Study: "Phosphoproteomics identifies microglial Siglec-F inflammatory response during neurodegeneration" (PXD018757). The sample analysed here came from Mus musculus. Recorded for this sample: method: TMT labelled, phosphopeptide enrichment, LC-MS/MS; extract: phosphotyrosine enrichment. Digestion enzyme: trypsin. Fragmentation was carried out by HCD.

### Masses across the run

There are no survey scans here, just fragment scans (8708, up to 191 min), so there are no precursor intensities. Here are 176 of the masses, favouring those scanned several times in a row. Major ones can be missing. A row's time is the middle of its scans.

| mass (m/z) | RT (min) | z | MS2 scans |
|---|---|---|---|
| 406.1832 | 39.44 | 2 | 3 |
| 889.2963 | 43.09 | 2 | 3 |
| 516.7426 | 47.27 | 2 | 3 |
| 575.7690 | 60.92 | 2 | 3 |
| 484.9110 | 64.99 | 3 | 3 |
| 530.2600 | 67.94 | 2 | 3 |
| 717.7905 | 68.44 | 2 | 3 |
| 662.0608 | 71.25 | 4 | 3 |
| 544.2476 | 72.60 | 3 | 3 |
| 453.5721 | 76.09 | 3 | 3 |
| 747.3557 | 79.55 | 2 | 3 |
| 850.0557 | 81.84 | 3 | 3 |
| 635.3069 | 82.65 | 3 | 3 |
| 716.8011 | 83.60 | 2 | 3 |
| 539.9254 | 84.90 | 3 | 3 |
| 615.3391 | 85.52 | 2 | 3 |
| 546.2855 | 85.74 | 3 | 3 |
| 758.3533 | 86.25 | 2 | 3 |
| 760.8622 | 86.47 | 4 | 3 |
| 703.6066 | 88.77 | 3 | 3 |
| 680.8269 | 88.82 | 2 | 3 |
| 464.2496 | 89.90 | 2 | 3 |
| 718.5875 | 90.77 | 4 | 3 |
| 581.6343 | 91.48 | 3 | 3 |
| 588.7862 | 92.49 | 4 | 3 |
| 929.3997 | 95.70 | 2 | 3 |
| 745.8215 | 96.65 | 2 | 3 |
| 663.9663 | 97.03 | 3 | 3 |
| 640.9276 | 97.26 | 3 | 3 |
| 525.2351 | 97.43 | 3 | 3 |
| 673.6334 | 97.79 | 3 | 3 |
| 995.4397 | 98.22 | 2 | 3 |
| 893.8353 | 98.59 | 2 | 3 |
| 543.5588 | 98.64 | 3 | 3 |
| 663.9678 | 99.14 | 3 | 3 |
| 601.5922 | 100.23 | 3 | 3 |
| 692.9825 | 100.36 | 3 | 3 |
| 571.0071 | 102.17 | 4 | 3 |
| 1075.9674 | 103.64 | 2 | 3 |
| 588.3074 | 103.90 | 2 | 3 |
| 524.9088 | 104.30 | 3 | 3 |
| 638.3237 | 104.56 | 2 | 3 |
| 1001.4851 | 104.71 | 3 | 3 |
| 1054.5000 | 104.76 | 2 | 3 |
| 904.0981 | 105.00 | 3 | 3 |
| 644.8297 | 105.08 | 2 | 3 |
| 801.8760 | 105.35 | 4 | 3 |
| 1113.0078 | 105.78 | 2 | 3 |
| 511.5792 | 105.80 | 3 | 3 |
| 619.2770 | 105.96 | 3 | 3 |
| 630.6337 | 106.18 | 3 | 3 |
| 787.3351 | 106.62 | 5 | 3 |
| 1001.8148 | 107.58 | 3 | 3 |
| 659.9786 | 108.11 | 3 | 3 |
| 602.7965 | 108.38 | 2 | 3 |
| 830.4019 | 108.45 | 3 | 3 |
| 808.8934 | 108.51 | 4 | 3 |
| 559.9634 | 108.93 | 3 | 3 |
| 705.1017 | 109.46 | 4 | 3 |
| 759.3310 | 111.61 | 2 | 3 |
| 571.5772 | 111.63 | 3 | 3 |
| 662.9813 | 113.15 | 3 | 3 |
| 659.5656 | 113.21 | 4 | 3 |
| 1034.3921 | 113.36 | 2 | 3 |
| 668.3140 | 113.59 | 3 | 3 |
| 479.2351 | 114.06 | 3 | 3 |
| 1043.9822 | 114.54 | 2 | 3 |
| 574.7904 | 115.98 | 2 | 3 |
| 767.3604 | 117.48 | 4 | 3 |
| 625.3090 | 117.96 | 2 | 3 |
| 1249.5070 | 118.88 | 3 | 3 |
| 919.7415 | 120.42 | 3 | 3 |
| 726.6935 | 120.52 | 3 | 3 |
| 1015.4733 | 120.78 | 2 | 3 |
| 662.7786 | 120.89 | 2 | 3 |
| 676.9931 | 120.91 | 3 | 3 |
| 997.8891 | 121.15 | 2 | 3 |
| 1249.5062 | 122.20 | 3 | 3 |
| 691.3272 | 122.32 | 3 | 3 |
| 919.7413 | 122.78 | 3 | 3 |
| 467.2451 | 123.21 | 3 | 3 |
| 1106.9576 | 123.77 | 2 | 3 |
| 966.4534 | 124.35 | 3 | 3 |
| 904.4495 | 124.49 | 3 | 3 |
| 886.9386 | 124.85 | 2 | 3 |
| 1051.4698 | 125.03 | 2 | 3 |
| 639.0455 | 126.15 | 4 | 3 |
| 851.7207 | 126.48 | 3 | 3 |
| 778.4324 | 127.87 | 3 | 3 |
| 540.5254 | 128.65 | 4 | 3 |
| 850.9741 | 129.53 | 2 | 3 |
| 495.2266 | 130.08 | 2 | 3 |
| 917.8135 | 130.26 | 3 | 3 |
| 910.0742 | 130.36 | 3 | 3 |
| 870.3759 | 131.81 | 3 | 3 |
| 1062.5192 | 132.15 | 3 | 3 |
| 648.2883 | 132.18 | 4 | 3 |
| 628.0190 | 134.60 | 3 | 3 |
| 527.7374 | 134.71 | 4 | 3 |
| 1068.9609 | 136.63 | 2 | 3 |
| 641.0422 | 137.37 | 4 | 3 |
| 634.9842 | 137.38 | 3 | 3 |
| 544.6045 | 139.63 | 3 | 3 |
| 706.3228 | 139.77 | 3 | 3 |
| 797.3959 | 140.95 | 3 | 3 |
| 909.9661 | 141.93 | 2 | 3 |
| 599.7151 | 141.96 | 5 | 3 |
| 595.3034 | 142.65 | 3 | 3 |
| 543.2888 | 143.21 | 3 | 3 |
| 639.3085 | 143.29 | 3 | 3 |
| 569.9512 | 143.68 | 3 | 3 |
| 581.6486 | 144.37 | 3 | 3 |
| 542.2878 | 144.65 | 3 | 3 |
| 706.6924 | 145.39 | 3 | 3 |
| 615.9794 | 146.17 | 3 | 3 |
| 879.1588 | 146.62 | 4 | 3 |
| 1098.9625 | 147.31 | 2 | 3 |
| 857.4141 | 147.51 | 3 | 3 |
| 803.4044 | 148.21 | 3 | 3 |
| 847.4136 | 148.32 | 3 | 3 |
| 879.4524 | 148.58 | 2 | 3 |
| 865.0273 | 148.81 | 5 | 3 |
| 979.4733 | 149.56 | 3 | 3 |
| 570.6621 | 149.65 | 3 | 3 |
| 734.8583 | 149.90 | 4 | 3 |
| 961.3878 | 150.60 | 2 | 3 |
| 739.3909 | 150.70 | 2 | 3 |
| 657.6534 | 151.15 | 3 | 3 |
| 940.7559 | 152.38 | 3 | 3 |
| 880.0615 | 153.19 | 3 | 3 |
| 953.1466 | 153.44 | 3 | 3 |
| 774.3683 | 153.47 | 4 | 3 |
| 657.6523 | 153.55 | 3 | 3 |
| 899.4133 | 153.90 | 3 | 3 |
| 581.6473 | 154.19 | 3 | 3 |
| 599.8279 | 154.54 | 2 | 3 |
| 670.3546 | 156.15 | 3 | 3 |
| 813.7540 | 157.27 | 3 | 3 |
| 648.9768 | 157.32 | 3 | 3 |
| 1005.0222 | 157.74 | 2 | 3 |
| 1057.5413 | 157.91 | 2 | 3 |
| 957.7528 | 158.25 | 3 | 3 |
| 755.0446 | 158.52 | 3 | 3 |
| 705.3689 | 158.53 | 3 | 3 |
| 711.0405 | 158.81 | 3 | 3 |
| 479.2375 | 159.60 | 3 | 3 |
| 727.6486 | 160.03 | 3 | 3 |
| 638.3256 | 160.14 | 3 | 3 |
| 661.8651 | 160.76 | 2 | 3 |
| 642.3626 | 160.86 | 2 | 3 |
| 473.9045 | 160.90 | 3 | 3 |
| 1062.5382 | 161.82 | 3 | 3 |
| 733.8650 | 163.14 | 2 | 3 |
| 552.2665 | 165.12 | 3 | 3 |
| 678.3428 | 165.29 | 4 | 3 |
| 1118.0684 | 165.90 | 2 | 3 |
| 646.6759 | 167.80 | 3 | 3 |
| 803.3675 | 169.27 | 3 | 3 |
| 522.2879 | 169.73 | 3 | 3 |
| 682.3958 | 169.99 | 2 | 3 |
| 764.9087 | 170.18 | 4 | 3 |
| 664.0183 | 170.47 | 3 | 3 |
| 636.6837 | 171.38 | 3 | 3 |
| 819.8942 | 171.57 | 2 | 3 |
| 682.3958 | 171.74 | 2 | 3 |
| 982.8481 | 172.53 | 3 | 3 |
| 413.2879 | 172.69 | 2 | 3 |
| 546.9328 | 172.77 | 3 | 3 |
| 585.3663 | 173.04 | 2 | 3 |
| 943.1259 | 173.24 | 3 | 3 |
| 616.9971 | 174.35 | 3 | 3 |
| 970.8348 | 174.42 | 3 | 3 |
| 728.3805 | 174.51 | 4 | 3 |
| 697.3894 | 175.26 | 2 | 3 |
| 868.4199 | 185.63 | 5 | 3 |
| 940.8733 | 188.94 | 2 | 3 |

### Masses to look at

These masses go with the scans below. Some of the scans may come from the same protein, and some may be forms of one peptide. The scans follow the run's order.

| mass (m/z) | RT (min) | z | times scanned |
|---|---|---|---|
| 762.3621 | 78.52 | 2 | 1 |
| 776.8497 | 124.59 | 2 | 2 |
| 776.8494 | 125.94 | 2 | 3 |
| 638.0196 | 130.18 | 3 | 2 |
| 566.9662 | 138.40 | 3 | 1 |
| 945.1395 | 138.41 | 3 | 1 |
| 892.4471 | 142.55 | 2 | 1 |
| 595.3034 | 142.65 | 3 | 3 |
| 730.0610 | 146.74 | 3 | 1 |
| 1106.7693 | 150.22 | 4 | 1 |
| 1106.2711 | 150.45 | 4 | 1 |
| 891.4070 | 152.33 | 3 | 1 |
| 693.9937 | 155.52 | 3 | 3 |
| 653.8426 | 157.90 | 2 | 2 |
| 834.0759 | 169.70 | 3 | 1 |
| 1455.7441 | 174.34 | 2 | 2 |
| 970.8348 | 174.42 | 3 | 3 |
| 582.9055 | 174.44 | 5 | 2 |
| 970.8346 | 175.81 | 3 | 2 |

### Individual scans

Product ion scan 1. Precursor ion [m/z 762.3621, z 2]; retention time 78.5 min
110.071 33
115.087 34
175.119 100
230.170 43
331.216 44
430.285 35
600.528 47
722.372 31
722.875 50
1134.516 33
What each peak is: 175.12 -> y1 +R; 331.22 -> b1 +[TMT6plex]-T; 430.29 -> b2 +V; 1134.52 -> b7; 230.17 -> cleaved tag
Proposed sequence: [TMT6plex]-TVC[Carbamidomethyl]STY[Phospho]LQSR [likely, 75%]; else [TMT6plex]-TVC[Carbamidomethyl]STYLQS[Phospho]R [unlikely, 5%]; else [TMT6plex]-TVC[Carbamidomethyl]S[Phospho]TYLQSR [unlikely, 5%]; else something unlisted [unlikely, 15%]
From: Homeodomain-interacting protein kinase 3 (Hipk3, Q9ERH7)

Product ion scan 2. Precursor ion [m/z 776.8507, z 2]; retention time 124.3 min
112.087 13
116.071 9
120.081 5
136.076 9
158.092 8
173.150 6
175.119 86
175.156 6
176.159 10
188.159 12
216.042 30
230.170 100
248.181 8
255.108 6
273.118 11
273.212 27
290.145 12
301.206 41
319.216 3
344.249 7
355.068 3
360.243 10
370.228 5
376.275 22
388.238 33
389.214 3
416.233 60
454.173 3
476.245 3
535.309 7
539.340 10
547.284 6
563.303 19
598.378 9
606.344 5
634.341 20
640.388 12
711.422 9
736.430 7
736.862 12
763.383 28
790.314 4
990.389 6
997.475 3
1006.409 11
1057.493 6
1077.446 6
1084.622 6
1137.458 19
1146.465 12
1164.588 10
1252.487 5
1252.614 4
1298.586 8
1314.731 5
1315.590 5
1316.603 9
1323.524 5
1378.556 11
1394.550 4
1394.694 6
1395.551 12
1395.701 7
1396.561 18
What each peak is: 175.12 -> y1 +R; 290.15 -> y2 +D; 389.21 -> y3 +V; 476.25 -> y4 +S; 547.28 -> y5 +A; 790.31 -> y6 +Y[Phospho]; 990.39 -> y8 +AE; 1137.46 -> y9 +F; 1252.49 -> y10 +D; 301.21 -> b1 +[TMT6plex]-A; 416.23 -> b2 +D; 563.30 -> b3 +F; 634.34 -> b4 +A; 763.38 -> b5 +E; 1006.41 -> b6 +Y[Phospho]; 1077.45 -> b7 +A; 158.09 -> y1-NH3; 273.12 -> y2-NH3; 1146.47 -> b8-H2O; 273.21 -> a1; 388.24 -> a2; 535.31 -> a3; 606.34 -> a4; 112.09 -> R-NH3 immonium; 120.08 -> F immonium; 136.08 -> Y immonium; 216.04 -> Y(ph) immonium; 230.17 -> cleaved tag
Proposed sequence: [TMT6plex]-ADFAEY[Phospho]ASVDR [confident, 99%]
From: Phosphoprotein associated with glycosphingolipid-enriched microdomains 1 (Pag1, Q3U1F9)

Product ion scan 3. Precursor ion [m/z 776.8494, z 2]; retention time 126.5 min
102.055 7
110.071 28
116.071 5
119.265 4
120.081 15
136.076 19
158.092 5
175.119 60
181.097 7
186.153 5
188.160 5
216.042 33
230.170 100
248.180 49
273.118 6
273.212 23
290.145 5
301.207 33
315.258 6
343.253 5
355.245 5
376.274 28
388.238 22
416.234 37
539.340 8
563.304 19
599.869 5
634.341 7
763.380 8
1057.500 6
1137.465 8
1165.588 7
The same precursor as scan 2, but 2 min later. Shared peaks include scan 2's b1, b2, b3, b4, b5, y1, y2 and y9.
What each peak is: 175.12 -> y1 +R; 290.15 -> y2 +D; 1137.47 -> y9; 301.21 -> b1 +[TMT6plex]-A; 416.23 -> b2 +D; 563.30 -> b3 +F; 634.34 -> b4 +A; 763.38 -> b5 +E; 158.09 -> y1-NH3; 273.12 -> y2-NH3; 273.21 -> a1; 388.24 -> a2; 102.06 -> E immonium; 120.08 -> F immonium; 136.08 -> Y immonium; 216.04 -> Y(ph) immonium; 230.17 -> cleaved tag
Proposed sequence: [TMT6plex]-ADFAEY[Phospho]ASVDR [probable, 95%]
From: Phosphoprotein associated with glycosphingolipid-enriched microdomains 1 (Pag1, Q3U1F9)

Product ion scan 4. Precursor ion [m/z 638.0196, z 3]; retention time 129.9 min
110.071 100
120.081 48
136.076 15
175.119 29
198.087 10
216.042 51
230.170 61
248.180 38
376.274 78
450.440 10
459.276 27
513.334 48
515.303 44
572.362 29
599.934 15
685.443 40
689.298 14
What each peak is: 376.27 -> y1 +K[TMT6plex]; 513.33 -> y2 +H; 459.28 -> b2 +[TMT6plex]-TQ; 572.36 -> b3 +I; 685.44 -> b4 +L; 110.07 -> H immonium; 136.08 -> Y immonium; 216.04 -> Y(ph) immonium; 230.17 -> cleaved tag
Proposed sequence: [TMT6plex]-TQILAASY[Phospho]ELHK[TMT6plex] [likely, 80%]; else [TMT6plex]-TQILAAS[Phospho]YELHK[TMT6plex] [unlikely, 10%]
From: Spectrin beta chain, non-erythrocytic 1 (Sptbn1, Q62261)

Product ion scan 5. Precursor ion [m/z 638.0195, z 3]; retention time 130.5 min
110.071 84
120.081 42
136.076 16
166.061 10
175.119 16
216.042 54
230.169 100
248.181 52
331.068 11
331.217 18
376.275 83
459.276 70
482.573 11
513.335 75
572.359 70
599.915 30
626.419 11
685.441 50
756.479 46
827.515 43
What each peak is: 376.28 -> y1 +K[TMT6plex]; 513.34 -> y2 +H; 626.42 -> y3 +L; 331.22 -> b1 +[TMT6plex]-T; 459.28 -> b2 +Q; 572.36 -> b3 +I; 685.44 -> b4 +L; 756.48 -> b5 +A; 827.52 -> b6 +A; 331.07 -> int. SY[Phospho]; 110.07 -> H immonium; 136.08 -> Y immonium; 216.04 -> Y(ph) immonium; 230.17 -> cleaved tag
Proposed sequence: [TMT6plex]-TQILAASY[Phospho]ELHK[TMT6plex] [probable, 90%]; else [TMT6plex]-TQILAAS[Phospho]YELHK[TMT6plex] [unlikely, 5%]
From: Spectrin beta chain, non-erythrocytic 1 (Sptbn1, Q62261)

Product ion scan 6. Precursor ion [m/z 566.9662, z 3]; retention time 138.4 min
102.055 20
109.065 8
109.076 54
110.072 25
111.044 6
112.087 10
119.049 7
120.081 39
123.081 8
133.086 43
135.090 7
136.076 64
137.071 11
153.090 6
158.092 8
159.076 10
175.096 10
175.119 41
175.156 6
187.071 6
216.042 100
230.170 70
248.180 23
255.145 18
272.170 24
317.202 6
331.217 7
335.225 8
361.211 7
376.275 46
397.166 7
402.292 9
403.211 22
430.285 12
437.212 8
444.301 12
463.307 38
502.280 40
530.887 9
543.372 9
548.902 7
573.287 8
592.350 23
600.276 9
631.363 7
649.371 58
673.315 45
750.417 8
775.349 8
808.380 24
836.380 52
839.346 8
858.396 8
What each peak is: 376.28 -> y1 +K[TMT6plex]; 463.31 -> y2 +S; 592.35 -> y3 +E; 649.37 -> y4 +G; 750.42 -> y5 +T; 317.20 -> b1 +[TMT6plex]-S; 430.29 -> b2 +I; 673.32 -> b3 +Y[Phospho]; 836.38 -> b4 +Y; 631.36 -> y4-H2O; 402.29 -> a2; 808.38 -> a4; 102.06 -> E immonium; 136.08 -> Y immonium; 216.04 -> Y(ph) immonium; 230.17 -> cleaved tag
Proposed sequence: [TMT6plex]-SIY[Phospho]YITGESK[TMT6plex] [confident, 99%]
From: Heat shock protein HSP 90-beta (Hsp90ab1, P11499)

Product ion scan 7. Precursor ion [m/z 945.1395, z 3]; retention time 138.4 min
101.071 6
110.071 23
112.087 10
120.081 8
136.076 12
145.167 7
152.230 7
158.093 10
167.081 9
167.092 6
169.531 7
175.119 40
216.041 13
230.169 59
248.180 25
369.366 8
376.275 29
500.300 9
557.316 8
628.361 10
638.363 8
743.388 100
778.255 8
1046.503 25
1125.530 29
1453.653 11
What each peak is: 175.12 -> y1 +R; 1125.53 -> y9; 1453.65 -> y12 +PAC[Carbamidomethyl]; 500.30 -> b4; 628.36 -> b6 +GA; 743.39 -> b7 +D; 158.09 -> y1-NH3; 638.36 -> int. PAEALR; 112.09 -> R-NH3 immonium; 136.08 -> Y immonium; 216.04 -> Y(ph) immonium; 230.17 -> cleaved tag
Proposed sequence: [TMT6plex]-GGGVGADPAEALRPAC[Carbamidomethyl]PPDY[Phospho]TLALR [probable, 85%]; else something unlisted [unlikely, 15%]
From: Neuroligin-2 (Nlgn2, Q69ZK9)

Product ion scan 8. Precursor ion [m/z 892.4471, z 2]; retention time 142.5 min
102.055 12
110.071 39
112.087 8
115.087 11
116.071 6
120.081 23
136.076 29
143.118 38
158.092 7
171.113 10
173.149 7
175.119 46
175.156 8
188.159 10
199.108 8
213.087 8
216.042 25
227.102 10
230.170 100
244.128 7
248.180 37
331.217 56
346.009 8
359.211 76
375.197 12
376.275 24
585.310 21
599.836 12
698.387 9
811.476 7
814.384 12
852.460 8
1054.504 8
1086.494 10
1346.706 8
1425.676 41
What each peak is: 175.12 -> y1 +R; 375.20 -> y3 +AE; 1086.49 -> y8; 1425.68 -> y11 +PEL; 359.21 -> b1 +[TMT6plex]-E; 585.31 -> b3 +PE; 698.39 -> b4 +L; 811.48 -> b5 +L; 1054.50 -> b6 +Y[Phospho]; 158.09 -> y1-NH3; 331.22 -> a1; 199.11 -> int. PE-CO; 227.10 -> int. PE; 102.06 -> E immonium; 112.09 -> R-NH3 immonium; 136.08 -> Y immonium; 216.04 -> Y(ph) immonium; 230.17 -> cleaved tag
Proposed sequence: [TMT6plex]-EPELLY[Phospho]QNIAER [confident, 99%]
From: SLIT and NTRK-like protein 2 (Slitrk2, Q810C0)

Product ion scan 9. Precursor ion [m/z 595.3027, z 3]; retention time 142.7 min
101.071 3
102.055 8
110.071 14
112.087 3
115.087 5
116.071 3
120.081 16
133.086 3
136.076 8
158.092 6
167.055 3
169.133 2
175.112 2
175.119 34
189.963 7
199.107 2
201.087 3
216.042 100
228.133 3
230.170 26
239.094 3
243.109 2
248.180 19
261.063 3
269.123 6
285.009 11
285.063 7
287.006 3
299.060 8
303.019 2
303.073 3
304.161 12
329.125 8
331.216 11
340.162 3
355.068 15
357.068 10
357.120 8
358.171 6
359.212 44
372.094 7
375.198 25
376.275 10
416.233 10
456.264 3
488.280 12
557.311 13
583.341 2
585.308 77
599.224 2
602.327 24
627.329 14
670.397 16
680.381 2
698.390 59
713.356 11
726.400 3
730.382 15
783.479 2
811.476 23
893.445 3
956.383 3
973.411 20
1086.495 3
Same neutral mass as scan 8, in a different charge state and at about the same time. The peaks in common include that scan's b1, b3, b4, b5, y1, y3 and y8.
What each peak is: 175.12 -> y1 +R; 304.16 -> y2 +E; 375.20 -> y3 +A; 488.28 -> y4 +I; 602.33 -> y5 +N; 730.38 -> y6 +Q; 973.41 -> y7 +Y[Phospho]; 1086.50 -> y8 +L; 359.21 -> b1 +[TMT6plex]-E; 456.26 -> b2 +P; 585.31 -> b3 +E; 698.39 -> b4 +L; 811.48 -> b5 +L; 158.09 -> y1-NH3; 358.17 -> y3-NH3; 956.38 -> y7-NH3; 680.38 -> b4-H2O; 331.22 -> a1; 557.31 -> a3; 670.40 -> a4; 783.48 -> a5; 201.09 -> int. AE; 228.13 -> int. NI; 243.11 -> int. QN; 329.13 -> int. LY[Phospho]-CO; 357.12 -> int. LY[Phospho]; 372.09 -> int. Y[Phospho]Q; 599.22 -> int. LY[Phospho]QN; 101.07 -> Q immonium; 102.06 -> E immonium; 112.09 -> R-NH3 immonium; 136.08 -> Y immonium; 216.04 -> Y(ph) immonium; 230.17 -> cleaved tag
Proposed sequence: [TMT6plex]-EPELLY[Phospho]QNIAER [confident, 99%]
From: SLIT and NTRK-like protein 2 (Slitrk2, Q810C0)

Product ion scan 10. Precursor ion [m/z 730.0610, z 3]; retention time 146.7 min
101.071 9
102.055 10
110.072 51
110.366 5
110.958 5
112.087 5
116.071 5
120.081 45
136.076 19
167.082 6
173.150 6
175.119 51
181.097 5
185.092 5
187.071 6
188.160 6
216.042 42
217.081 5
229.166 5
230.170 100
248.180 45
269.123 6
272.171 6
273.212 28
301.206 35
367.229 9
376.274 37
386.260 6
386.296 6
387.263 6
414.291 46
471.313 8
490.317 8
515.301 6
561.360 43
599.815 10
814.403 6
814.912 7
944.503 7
What each peak is: 175.12 -> y1 +R; 387.26 -> y4++ +QLK[TMT6plex]; 814.40 -> y11++; 301.21 -> b1 +[TMT6plex]-A; 414.29 -> b2 +L; 561.36 -> b3 +F; 944.50 -> b7; 273.21 -> a1; 386.30 -> a2; 269.12 -> int. PGN; 101.07 -> Q immonium; 112.09 -> R-NH3 immonium; 120.08 -> F immonium; 136.08 -> Y immonium; 216.04 -> Y(ph) immonium; 230.17 -> cleaved tag
Proposed sequence: [TMT6plex]-ALFPGNDY[Phospho]IDQLK[TMT6plex]R [probable, 90%]
From: Mitogen-activated protein kinase 11 (Mapk11, Q9WUI1)

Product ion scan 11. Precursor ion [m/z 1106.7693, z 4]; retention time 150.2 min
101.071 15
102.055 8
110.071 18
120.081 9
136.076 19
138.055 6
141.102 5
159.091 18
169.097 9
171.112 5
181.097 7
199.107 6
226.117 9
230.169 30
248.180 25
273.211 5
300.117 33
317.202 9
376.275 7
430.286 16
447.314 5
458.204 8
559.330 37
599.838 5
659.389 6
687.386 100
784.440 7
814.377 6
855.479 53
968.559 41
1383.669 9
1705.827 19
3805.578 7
What each peak is: 317.20 -> b1 +[TMT6plex]-S; 430.29 -> b2 +I; 559.33 -> b3 +E; 687.39 -> b4 +Q; 784.44 -> b5 +P; 855.48 -> b6 +A; 968.56 -> b7 +L; 659.39 -> a4; 141.10 -> int. PA-CO; 169.10 -> int. PA; 226.12 -> int. QP; 300.12 -> int. PSD; 101.07 -> Q immonium; 102.06 -> E immonium; 110.07 -> H immonium; 120.08 -> F immonium; 159.09 -> W immonium; 230.17 -> cleaved tag
Proposed sequence: [TMT6plex]-SIEQPALPSDWSEQNSAFFQQPSHGGNLETREPT[Phospho]NTL at M+2 [unlikely, 15%]; else [TMT6plex]-SIEQPALPSDWSEQNSAFFQQPSHGGNLETREPTNT[Phospho]L at M+2 [unlikely, 10%]; else [TMT6plex]-SIEQPALPSDWSEQNSAFFQQPSHGGNLET[Phospho]REPTNTL at M+2 [unlikely, 10%]; else something unlisted [likely, 65%]
From: Glutamate receptor-interacting protein 1 (Grip1, Q925T6), if the peptide is right

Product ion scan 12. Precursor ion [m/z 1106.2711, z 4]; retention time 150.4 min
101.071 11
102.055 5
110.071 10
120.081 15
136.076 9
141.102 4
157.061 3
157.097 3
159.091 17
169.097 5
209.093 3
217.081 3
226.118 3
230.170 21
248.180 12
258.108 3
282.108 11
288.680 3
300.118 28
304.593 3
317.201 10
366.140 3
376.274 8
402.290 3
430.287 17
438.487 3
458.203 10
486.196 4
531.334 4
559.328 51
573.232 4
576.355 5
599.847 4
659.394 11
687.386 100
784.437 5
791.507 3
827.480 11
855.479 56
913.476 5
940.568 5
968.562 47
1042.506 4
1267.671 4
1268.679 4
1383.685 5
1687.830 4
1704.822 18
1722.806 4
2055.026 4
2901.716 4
What each peak is: 317.20 -> b1 +[TMT6plex]-S; 430.29 -> b2 +I; 559.33 -> b3 +E; 687.39 -> b4 +Q; 784.44 -> b5 +P; 855.48 -> b6 +A; 968.56 -> b7 +L; 1267.67 -> b10 +PSD; 913.48 -> y8-H3PO4; 1042.51 -> y9-H3PO4; 1383.69 -> y13-H3PO4; 1704.82 -> y16-H3PO4; 402.29 -> a2; 531.33 -> a3; 659.39 -> a4; 827.48 -> a6; 940.57 -> a7; 141.10 -> int. PA-CO; 169.10 -> int. PA; 217.08 -> int. SE; 226.12 -> int. QP; 258.11 -> int. EQ; 282.11 -> int. PSD-H2O; 300.12 -> int. PSD; 486.20 -> int. PSDW; 573.23 -> int. PSDWS; 101.07 -> Q immonium; 102.06 -> E immonium; 110.07 -> H immonium; 120.08 -> F immonium; 159.09 -> W immonium; 230.17 -> cleaved tag; 1268.68 -> b10 isotope
Proposed sequence: [TMT6plex]-SIEQPALPSDWSEQNSAFFQQPSHGGNLETREPT[Phospho]NTL [unlikely, 35%]; else [TMT6plex]-SIEQPALPSDWSEQNSAFFQQPSHGGNLETREPTNT[Phospho]L [unlikely, 30%]; else [TMT6plex]-SIEQPALPSDWSEQNSAFFQQPSHGGNLET[Phospho]REPTNTL [unlikely, 20%]
From: Glutamate receptor-interacting protein 1 (Grip1, Q925T6)

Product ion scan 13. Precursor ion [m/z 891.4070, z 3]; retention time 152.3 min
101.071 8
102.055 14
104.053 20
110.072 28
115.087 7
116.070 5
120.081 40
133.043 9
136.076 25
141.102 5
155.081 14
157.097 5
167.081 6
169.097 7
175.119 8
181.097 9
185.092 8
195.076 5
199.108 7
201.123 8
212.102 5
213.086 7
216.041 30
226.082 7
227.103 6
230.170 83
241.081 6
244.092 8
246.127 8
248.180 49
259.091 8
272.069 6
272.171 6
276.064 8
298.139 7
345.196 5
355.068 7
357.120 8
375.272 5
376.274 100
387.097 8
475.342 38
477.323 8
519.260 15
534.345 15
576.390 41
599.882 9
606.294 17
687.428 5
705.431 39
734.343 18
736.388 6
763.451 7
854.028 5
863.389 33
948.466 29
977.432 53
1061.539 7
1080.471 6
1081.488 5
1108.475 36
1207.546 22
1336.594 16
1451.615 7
What each peak is: 376.27 -> y1 +K[TMT6plex]; 475.34 -> y2 +V; 576.39 -> y3 +T; 705.43 -> y4 +E; 948.47 -> y5 +Y[Phospho]; 1061.54 -> y6 +L; 345.20 -> b1 +[TMT6plex]-D; 519.26 -> b3 +SS; 606.29 -> b4 +S; 734.34 -> b5 +Q; 863.39 -> b6 +E; 977.43 -> b7 +N; 1108.48 -> b8 +M; 1207.55 -> b9 +V; 1336.59 -> b10 +E; 1451.62 -> b11 +D; 687.43 -> y4-H2O; 201.12 -> int. TV; 226.08 -> int. EN-H2O; 244.09 -> int. EN; 276.06 -> int. DC[Carbamidomethyl]; 357.12 -> int. LY[Phospho]; 101.07 -> Q immonium; 102.06 -> E immonium; 104.05 -> M immonium; 133.04 -> C(cam) immonium; 136.08 -> Y immonium; 216.04 -> Y(ph) immonium; 230.17 -> cleaved tag
Proposed sequence: [TMT6plex]-DSSSQENMVEDC[Carbamidomethyl]LY[Phospho]ETVK[TMT6plex] [confident, 99%]
From: Phosphoprotein associated with glycosphingolipid-enriched microdomains 1 (Pag1, Q3U1F9)

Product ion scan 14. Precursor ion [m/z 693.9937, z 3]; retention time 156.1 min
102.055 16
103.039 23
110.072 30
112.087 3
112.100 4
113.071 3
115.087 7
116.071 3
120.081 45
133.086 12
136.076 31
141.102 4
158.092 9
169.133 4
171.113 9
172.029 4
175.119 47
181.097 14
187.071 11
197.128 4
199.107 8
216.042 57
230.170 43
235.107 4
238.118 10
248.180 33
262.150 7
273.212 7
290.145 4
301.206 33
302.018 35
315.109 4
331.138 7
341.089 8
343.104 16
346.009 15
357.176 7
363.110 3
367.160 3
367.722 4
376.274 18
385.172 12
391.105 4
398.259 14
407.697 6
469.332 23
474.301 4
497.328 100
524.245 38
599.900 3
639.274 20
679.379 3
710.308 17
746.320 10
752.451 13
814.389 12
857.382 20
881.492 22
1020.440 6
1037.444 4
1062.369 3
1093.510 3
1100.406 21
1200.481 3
What each peak is: 175.12 -> y1 +R; 290.15 -> y2 +D; 524.25 -> y4 +SF; 639.27 -> y5 +D; 710.31 -> y6 +A; 857.38 -> y7 +F; 1100.41 -> y8 +Y[Phospho]; 301.21 -> b1 +[TMT6plex]-A; 398.26 -> b2 +P; 497.33 -> b3 +V; 752.45 -> b6 +PTG; 881.49 -> b7 +E; 158.09 -> y1-NH3; 273.21 -> a1; 469.33 -> a3; 169.13 -> int. PV-CO; 171.11 -> int. PT-CO; 181.10 -> int. PT-H2O; 187.07 -> int. GE; 197.13 -> int. PV; 199.11 -> int. PT; 235.11 -> int. SF; 315.11 -> int. VY[Phospho]-CO; 343.10 -> int. VY[Phospho]; 363.11 -> int. Y[Phospho]F-CO; 385.17 -> int. PTGE; 391.11 -> int. Y[Phospho]F; 102.06 -> E immonium; 112.09 -> R-NH3 immonium; 120.08 -> F immonium; 136.08 -> Y immonium; 216.04 -> Y(ph) immonium; 230.17 -> cleaved tag
Proposed sequence: [TMT6plex]-APVPTGEVY[Phospho]FADSFDR [confident, 99%]
From: Calnexin (Canx, P35564)

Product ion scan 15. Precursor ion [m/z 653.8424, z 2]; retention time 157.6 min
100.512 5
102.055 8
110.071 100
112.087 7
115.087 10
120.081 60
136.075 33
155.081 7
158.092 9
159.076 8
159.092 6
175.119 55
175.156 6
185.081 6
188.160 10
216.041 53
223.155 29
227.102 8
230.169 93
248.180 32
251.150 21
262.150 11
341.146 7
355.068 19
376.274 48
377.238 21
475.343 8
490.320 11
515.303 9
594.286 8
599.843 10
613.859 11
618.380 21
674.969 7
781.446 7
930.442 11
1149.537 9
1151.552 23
What each peak is: 175.12 -> y1 +R; 262.15 -> y2 +S; 930.44 -> y7; 377.24 -> b1 +[TMT6plex]-F; 490.32 -> b2 +I; 618.38 -> b3 +Q; 158.09 -> y1-NH3; 112.09 -> R-NH3 immonium; 120.08 -> F immonium; 136.08 -> Y immonium; 216.04 -> Y(ph) immonium; 230.17 -> cleaved tag
Proposed sequence: [TMT6plex]-FIQY[Phospho]LASR [probable, 95%]
From: Clathrin coat assembly protein AP180 (Snap91, Q61548) (or a close relative)

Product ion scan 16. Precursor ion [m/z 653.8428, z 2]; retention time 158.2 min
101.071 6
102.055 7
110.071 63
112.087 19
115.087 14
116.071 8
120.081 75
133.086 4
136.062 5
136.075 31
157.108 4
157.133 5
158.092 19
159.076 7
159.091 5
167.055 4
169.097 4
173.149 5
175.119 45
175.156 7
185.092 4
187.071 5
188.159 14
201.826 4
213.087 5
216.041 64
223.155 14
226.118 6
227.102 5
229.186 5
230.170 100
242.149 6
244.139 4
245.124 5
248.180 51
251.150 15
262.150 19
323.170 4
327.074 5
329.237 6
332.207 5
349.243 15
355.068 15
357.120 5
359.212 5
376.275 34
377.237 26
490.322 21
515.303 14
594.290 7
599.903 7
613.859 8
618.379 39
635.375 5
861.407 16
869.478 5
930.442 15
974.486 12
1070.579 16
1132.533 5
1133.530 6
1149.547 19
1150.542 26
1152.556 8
Same precursor as scan 15. The peaks in common include scan 15's b1, b2, b3, y1, y2 and y7.
What each peak is: 175.12 -> y1 +R; 262.15 -> y2 +S; 930.44 -> y7; 377.24 -> b1 +[TMT6plex]-F; 490.32 -> b2 +I; 618.38 -> b3 +Q; 861.41 -> b4 +Y[Phospho]; 974.49 -> b5 +L; 157.11 -> y1-H2O; 158.09 -> y1-NH3; 244.14 -> y2-H2O; 245.12 -> y2-NH3; 349.24 -> a1; 101.07 -> Q immonium; 112.09 -> R-NH3 immonium; 120.08 -> F immonium; 136.08 -> Y immonium; 216.04 -> Y(ph) immonium; 230.17 -> cleaved tag
Proposed sequence: [TMT6plex]-FIQY[Phospho]LASR [confident, 99%]
From: Clathrin coat assembly protein AP180 (Snap91, Q61548) (or a close relative)

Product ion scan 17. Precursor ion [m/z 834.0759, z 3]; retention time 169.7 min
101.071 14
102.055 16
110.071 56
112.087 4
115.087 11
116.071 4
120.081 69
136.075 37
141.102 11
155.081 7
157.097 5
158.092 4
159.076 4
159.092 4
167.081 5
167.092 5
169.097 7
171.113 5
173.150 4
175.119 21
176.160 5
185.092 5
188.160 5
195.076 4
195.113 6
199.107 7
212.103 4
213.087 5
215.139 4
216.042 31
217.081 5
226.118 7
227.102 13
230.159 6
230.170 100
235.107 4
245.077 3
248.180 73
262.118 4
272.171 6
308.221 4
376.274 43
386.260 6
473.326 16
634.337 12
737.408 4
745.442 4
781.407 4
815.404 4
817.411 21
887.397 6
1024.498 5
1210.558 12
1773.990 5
What each peak is: 376.27 -> y1 +K[TMT6plex]; 817.41 -> y4 +PTY[Phospho]; 634.34 -> b4; 781.41 -> b5 +F; 1024.50 -> b7 +NE; 1210.56 -> b9 +GE; 102.06 -> E immonium; 120.08 -> F immonium; 136.08 -> Y immonium; 216.04 -> Y(ph) immonium; 230.17 -> cleaved tag
Proposed sequence: [TMT6plex]-AFADFNEGEINFVPTY[Phospho]K[TMT6plex] [probable, 90%]
From: Inositol polyphosphate 5-phosphatase OCRL (Ocrl, Q6NVF0)

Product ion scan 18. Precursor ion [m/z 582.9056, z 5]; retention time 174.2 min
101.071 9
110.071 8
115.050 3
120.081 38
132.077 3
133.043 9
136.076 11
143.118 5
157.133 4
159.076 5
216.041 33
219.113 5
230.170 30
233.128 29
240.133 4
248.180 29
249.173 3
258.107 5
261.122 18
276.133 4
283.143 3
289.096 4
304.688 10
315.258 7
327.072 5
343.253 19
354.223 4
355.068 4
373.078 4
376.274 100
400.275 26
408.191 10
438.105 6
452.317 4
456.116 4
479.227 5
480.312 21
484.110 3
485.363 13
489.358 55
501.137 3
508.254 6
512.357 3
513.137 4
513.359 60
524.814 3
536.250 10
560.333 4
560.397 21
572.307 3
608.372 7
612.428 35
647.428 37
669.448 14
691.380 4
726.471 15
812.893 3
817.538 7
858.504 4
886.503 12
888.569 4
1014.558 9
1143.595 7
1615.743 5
What each peak is: 376.27 -> y1 +K[TMT6plex]; 489.36 -> y2 +L; 560.40 -> y3 +A; 647.43 -> y4 +S; 817.54 -> y6 +GI; 888.57 -> y7 +A; 343.25 -> b1 +[TMT6plex]-I; 400.28 -> b2 +G; 513.36 -> b3 +I; 612.43 -> b4 +V; 669.45 -> b5 +G; 726.47 -> b6 +G; 886.50 -> b7 +C[Carbamidomethyl]; 1014.56 -> b8 +Q; 1143.60 -> b9 +E; 1615.74 -> b13; 315.26 -> a1; 485.36 -> a3; 858.50 -> a7; 115.05 -> int. GG; 159.08 -> int. TG; 219.11 -> int. FA; 233.13 -> int. PY-CO; 258.11 -> int. QE; 261.12 -> int. PY; 276.13 -> int. FAG; 289.10 -> int. C[Carbamidomethyl]Q; 355.07 -> int. EY[Phospho]-H2O; 373.08 -> int. EY[Phospho]; 408.19 -> int. PYF; 479.23 -> int. APYF; 501.14 -> int. QEY[Phospho]; 536.25 -> int. PYFAG; 101.07 -> Q immonium; 120.08 -> F immonium; 133.04 -> C(cam) immonium; 136.08 -> Y immonium; 216.04 -> Y(ph) immonium; 230.17 -> cleaved tag
Proposed sequence: [TMT6plex]-IGIVGGC[Carbamidomethyl]QEY[Phospho]TGAPYFAGISALK[TMT6plex] [likely, 70%]; else [TMT6plex]-IGIVGGC[Carbamidomethyl]QEYTGAPY[Phospho]FAGISALK[TMT6plex] [unlikely, 20%]; else [TMT6plex]-IGIVGGC[Carbamidomethyl]QEYT[Phospho]GAPYFAGISALK[TMT6plex] [unlikely, 5%]
From: ATP-dependent (S)-NAD(P)H-hydrate dehydratase (Naxd, Q9CZ42)

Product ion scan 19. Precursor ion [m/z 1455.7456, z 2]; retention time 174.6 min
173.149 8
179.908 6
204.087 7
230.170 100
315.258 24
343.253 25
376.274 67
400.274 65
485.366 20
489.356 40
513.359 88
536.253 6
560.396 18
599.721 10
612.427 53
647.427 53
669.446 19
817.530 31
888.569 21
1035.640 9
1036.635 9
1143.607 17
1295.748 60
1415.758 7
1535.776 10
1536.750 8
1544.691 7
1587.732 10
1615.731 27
What each peak is: 376.27 -> y1 +K[TMT6plex]; 489.36 -> y2 +L; 560.40 -> y3 +A; 647.43 -> y4 +S; 817.53 -> y6 +GI; 888.57 -> y7 +A; 1035.64 -> y8 +F; 1295.75 -> y10 +PY; 343.25 -> b1 +[TMT6plex]-I; 400.27 -> b2 +G; 513.36 -> b3 +I; 612.43 -> b4 +V; 669.45 -> b5 +G; 1143.61 -> b9; 1544.69 -> b12 +Y[Phospho]TG; 1615.73 -> b13 +A; 315.26 -> a1; 485.37 -> a3; 1587.73 -> a13; 230.17 -> cleaved tag; 1036.64 -> y8 isotope
Proposed sequence: [TMT6plex]-IGIVGGC[Carbamidomethyl]QEY[Phospho]TGAPYFAGISALK[TMT6plex] [probable, 85%]; else [TMT6plex]-IGIVGGC[Carbamidomethyl]QEYT[Phospho]GAPYFAGISALK[TMT6plex] [unlikely, 10%]
From: ATP-dependent (S)-NAD(P)H-hydrate dehydratase (Naxd, Q9CZ42)

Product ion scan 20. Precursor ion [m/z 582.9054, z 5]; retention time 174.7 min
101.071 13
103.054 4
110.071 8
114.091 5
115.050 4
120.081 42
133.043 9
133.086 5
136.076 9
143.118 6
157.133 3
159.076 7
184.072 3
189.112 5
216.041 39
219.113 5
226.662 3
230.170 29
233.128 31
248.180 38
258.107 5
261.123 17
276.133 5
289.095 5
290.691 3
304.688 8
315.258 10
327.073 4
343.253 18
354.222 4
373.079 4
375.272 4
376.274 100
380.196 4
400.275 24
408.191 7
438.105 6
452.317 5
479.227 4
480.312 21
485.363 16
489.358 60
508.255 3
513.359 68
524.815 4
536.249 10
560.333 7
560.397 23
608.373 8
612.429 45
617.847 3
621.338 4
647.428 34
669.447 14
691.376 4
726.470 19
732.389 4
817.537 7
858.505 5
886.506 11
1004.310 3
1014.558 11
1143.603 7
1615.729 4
The same neutral mass as scan 19, in a different charge state and at about the same time. Recurring here: scan 19's b5, b9, b13, y1, y2, y3, y4 and y6.
What each peak is: 376.27 -> y1 +K[TMT6plex]; 489.36 -> y2 +L; 560.40 -> y3 +A; 647.43 -> y4 +S; 817.54 -> y6 +GI; 343.25 -> b1 +[TMT6plex]-I; 400.28 -> b2 +G; 513.36 -> b3 +I; 612.43 -> b4 +V; 669.45 -> b5 +G; 726.47 -> b6 +G; 886.51 -> b7 +C[Carbamidomethyl]; 1014.56 -> b8 +Q; 1143.60 -> b9 +E; 1615.73 -> b13; 315.26 -> a1; 485.36 -> a3; 858.51 -> a7; 115.05 -> int. GG; 159.08 -> int. TG; 219.11 -> int. FA; 233.13 -> int. PY-CO; 258.11 -> int. QE; 261.12 -> int. PY; 276.13 -> int. FAG; 289.10 -> int. C[Carbamidomethyl]Q; 373.08 -> int. EY[Phospho]; 408.19 -> int. PYF; 479.23 -> int. APYF; 536.25 -> int. PYFAG; 101.07 -> Q immonium; 120.08 -> F immonium; 133.04 -> C(cam) immonium; 136.08 -> Y immonium; 216.04 -> Y(ph) immonium; 230.17 -> cleaved tag
Proposed sequence: [TMT6plex]-IGIVGGC[Carbamidomethyl]QEY[Phospho]TGAPYFAGISALK[TMT6plex] [likely, 70%]; else [TMT6plex]-IGIVGGC[Carbamidomethyl]QEYTGAPY[Phospho]FAGISALK[TMT6plex] [unlikely, 20%]; else [TMT6plex]-IGIVGGC[Carbamidomethyl]QEYT[Phospho]GAPYFAGISALK[TMT6plex] [unlikely, 5%]
From: ATP-dependent (S)-NAD(P)H-hydrate dehydratase (Naxd, Q9CZ42)

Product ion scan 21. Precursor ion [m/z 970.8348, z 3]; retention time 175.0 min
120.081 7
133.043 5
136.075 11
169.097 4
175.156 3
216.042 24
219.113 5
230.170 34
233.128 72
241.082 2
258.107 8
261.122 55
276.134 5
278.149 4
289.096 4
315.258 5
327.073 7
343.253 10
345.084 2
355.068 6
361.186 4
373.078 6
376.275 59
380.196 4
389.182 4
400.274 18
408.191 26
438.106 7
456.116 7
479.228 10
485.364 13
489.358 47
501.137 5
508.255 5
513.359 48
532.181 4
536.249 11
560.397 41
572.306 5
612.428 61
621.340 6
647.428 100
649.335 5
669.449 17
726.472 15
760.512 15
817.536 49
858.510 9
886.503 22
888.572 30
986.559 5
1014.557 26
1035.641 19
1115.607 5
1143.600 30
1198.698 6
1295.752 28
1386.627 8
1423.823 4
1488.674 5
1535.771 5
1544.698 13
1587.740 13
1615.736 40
Same neutral mass as scan 19, in a different charge state and at about the same time. The peaks in common include that scan's y1, y2, y3, y4, y6, y7, y8 and y10.
What each peak is: 376.28 -> y1 +K[TMT6plex]; 489.36 -> y2 +L; 560.40 -> y3 +A; 647.43 -> y4 +S; 760.51 -> y5 +I; 817.54 -> y6 +G; 888.57 -> y7 +A; 1035.64 -> y8 +F; 1198.70 -> y9 +Y; 1295.75 -> y10 +P; 1423.82 -> y12 +GA; 343.25 -> b1 +[TMT6plex]-I; 400.27 -> b2 +G; 513.36 -> b3 +I; 612.43 -> b4 +V; 669.45 -> b5 +G; 726.47 -> b6 +G; 886.50 -> b7 +C[Carbamidomethyl]; 1014.56 -> b8 +Q; 1143.60 -> b9 +E; 1386.63 -> b10 +Y[Phospho]; 1544.70 -> b12 +TG; 1615.74 -> b13 +A; 315.26 -> a1; 485.36 -> a3; 858.51 -> a7; 986.56 -> a8; 1115.61 -> a9; 1587.74 -> a13; 169.10 -> int. AP; 219.11 -> int. FA; 233.13 -> int. PY-CO; 258.11 -> int. QE; 261.12 -> int. PY; 276.13 -> int. FAG; 289.10 -> int. C[Carbamidomethyl]Q; 327.07 -> int. Y[Phospho]T-H2O; 345.08 -> int. Y[Phospho]T; 355.07 -> int. EY[Phospho]-H2O; 373.08 -> int. EY[Phospho]; 389.18 -> int. GAPY; 408.19 -> int. PYF; 479.23 -> int. APYF; 501.14 -> int. QEY[Phospho]; 536.25 -> int. PYFAG; 649.34 -> int. PYFAGI; 120.08 -> F immonium; 133.04 -> C(cam) immonium; 136.08 -> Y immonium; 216.04 -> Y(ph) immonium; 230.17 -> cleaved tag
Proposed sequence: [TMT6plex]-IGIVGGC[Carbamidomethyl]QEY[Phospho]TGAPYFAGISALK[TMT6plex] [confident, 99%]
From: ATP-dependent (S)-NAD(P)H-hydrate dehydratase (Naxd, Q9CZ42)

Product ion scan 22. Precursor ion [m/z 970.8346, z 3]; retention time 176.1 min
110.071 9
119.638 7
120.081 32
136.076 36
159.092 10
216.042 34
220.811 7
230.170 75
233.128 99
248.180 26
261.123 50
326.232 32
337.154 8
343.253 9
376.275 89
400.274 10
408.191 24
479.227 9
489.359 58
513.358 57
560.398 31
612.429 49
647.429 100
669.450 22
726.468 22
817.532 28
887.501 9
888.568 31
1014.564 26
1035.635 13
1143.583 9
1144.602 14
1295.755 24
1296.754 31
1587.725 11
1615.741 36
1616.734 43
Same precursor as scan 21. The peaks in common include that scan's y1, y2, y3, y4, y6, y7, y8 and y10.
What each peak is: 376.28 -> y1 +K[TMT6plex]; 489.36 -> y2 +L; 560.40 -> y3 +A; 647.43 -> y4 +S; 817.53 -> y6 +GI; 888.57 -> y7 +A; 1035.64 -> y8 +F; 1295.76 -> y10 +PY; 343.25 -> b1 +[TMT6plex]-I; 400.27 -> b2 +G; 513.36 -> b3 +I; 612.43 -> b4 +V; 669.45 -> b5 +G; 726.47 -> b6 +G; 1014.56 -> b8 +C[Carbamidomethyl]Q; 1143.58 -> b9 +E; 1615.74 -> b13; 233.13 -> int. PY-CO; 261.12 -> int. PY; 408.19 -> int. PYF; 479.23 -> int. APYF; 120.08 -> F immonium; 136.08 -> Y immonium; 216.04 -> Y(ph) immonium; 230.17 -> cleaved tag; 1296.75 -> y10 isotope; 1616.73 -> b13 isotope
Proposed sequence: [TMT6plex]-IGIVGGC[Carbamidomethyl]QEY[Phospho]TGAPYFAGISALK[TMT6plex] [probable, 95%]
From: ATP-dependent (S)-NAD(P)H-hydrate dehydratase (Naxd, Q9CZ42)

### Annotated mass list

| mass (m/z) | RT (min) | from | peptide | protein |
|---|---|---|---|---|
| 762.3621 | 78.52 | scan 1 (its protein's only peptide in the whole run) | [TMT6plex]-TVC[Carbamidomethyl]STY[Phospho]LQSR (site uncertain) | Hipk3 (rests on one peptide) |
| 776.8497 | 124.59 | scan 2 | [TMT6plex]-ADFAEY[Phospho]ASVDR | Pag1 |
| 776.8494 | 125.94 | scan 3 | [TMT6plex]-ADFAEY[Phospho]ASVDR | Pag1 |
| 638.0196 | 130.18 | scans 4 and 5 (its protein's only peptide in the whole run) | [TMT6plex]-TQILAASY[Phospho]ELHK[TMT6plex] (site uncertain) | Sptbn1 (rests on one peptide) |
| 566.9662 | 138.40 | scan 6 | [TMT6plex]-SIY[Phospho]YITGESK[TMT6plex] | Hsp90ab1 |
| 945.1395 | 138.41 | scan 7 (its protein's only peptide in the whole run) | [TMT6plex]-GGGVGADPAEALRPAC[Carbamidomethyl]PPDY[Phospho]TLALR | Nlgn2 (rests on one peptide) |
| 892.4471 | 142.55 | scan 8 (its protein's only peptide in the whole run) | [TMT6plex]-EPELLY[Phospho]QNIAER | Slitrk2 (rests on one peptide) |
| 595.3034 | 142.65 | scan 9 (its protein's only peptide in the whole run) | [TMT6plex]-EPELLY[Phospho]QNIAER | Slitrk2 (rests on one peptide) |
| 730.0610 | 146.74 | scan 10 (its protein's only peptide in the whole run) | [TMT6plex]-ALFPGNDY[Phospho]IDQLK[TMT6plex]R | Mapk11 (rests on one peptide) |
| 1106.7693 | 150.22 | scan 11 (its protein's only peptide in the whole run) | [TMT6plex]-SIEQPALPSDWSEQNSAFFQQPSHGGNLETREPT[Phospho]NTL at M+2 (only a guess) | Grip1, if the peptide is right (rests on one peptide) |
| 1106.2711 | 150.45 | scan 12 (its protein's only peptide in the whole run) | [TMT6plex]-SIEQPALPSDWSEQNSAFFQQPSHGGNLETREPT[Phospho]NTL (site uncertain) | Grip1 (rests on one peptide) |
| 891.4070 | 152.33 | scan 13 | [TMT6plex]-DSSSQENMVEDC[Carbamidomethyl]LY[Phospho]ETVK[TMT6plex] | Pag1 |
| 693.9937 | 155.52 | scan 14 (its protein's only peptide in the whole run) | [TMT6plex]-APVPTGEVY[Phospho]FADSFDR | Canx (rests on one peptide) |
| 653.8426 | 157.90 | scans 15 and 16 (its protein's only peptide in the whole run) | [TMT6plex]-FIQY[Phospho]LASR | Snap91 (or a close relative) (rests on one peptide) |
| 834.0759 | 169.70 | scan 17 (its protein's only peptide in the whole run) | [TMT6plex]-AFADFNEGEINFVPTY[Phospho]K[TMT6plex] | Ocrl (rests on one peptide) |
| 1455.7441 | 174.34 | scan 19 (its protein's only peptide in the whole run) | [TMT6plex]-IGIVGGC[Carbamidomethyl]QEY[Phospho]TGAPYFAGISALK[TMT6plex] (site uncertain) | Naxd (rests on one peptide) |
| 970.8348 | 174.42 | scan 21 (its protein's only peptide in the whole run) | [TMT6plex]-IGIVGGC[Carbamidomethyl]QEY[Phospho]TGAPYFAGISALK[TMT6plex] | Naxd (rests on one peptide) |
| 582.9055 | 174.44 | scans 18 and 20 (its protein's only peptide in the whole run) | [TMT6plex]-IGIVGGC[Carbamidomethyl]QEY[Phospho]TGAPYFAGISALK[TMT6plex] (site uncertain) | Naxd (rests on one peptide) |
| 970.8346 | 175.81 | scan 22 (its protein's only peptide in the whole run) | [TMT6plex]-IGIVGGC[Carbamidomethyl]QEY[Phospho]TGAPYFAGISALK[TMT6plex] | Naxd (rests on one peptide) |

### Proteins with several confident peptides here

- Scans 2, 3 and 13: 2 peptides of Phosphoprotein associated with glycosphingolipid-enriched microdomains 1 (Pag1, Q3U1F9). These scans cover residues 170-187 and 219-229 of its 429 residues.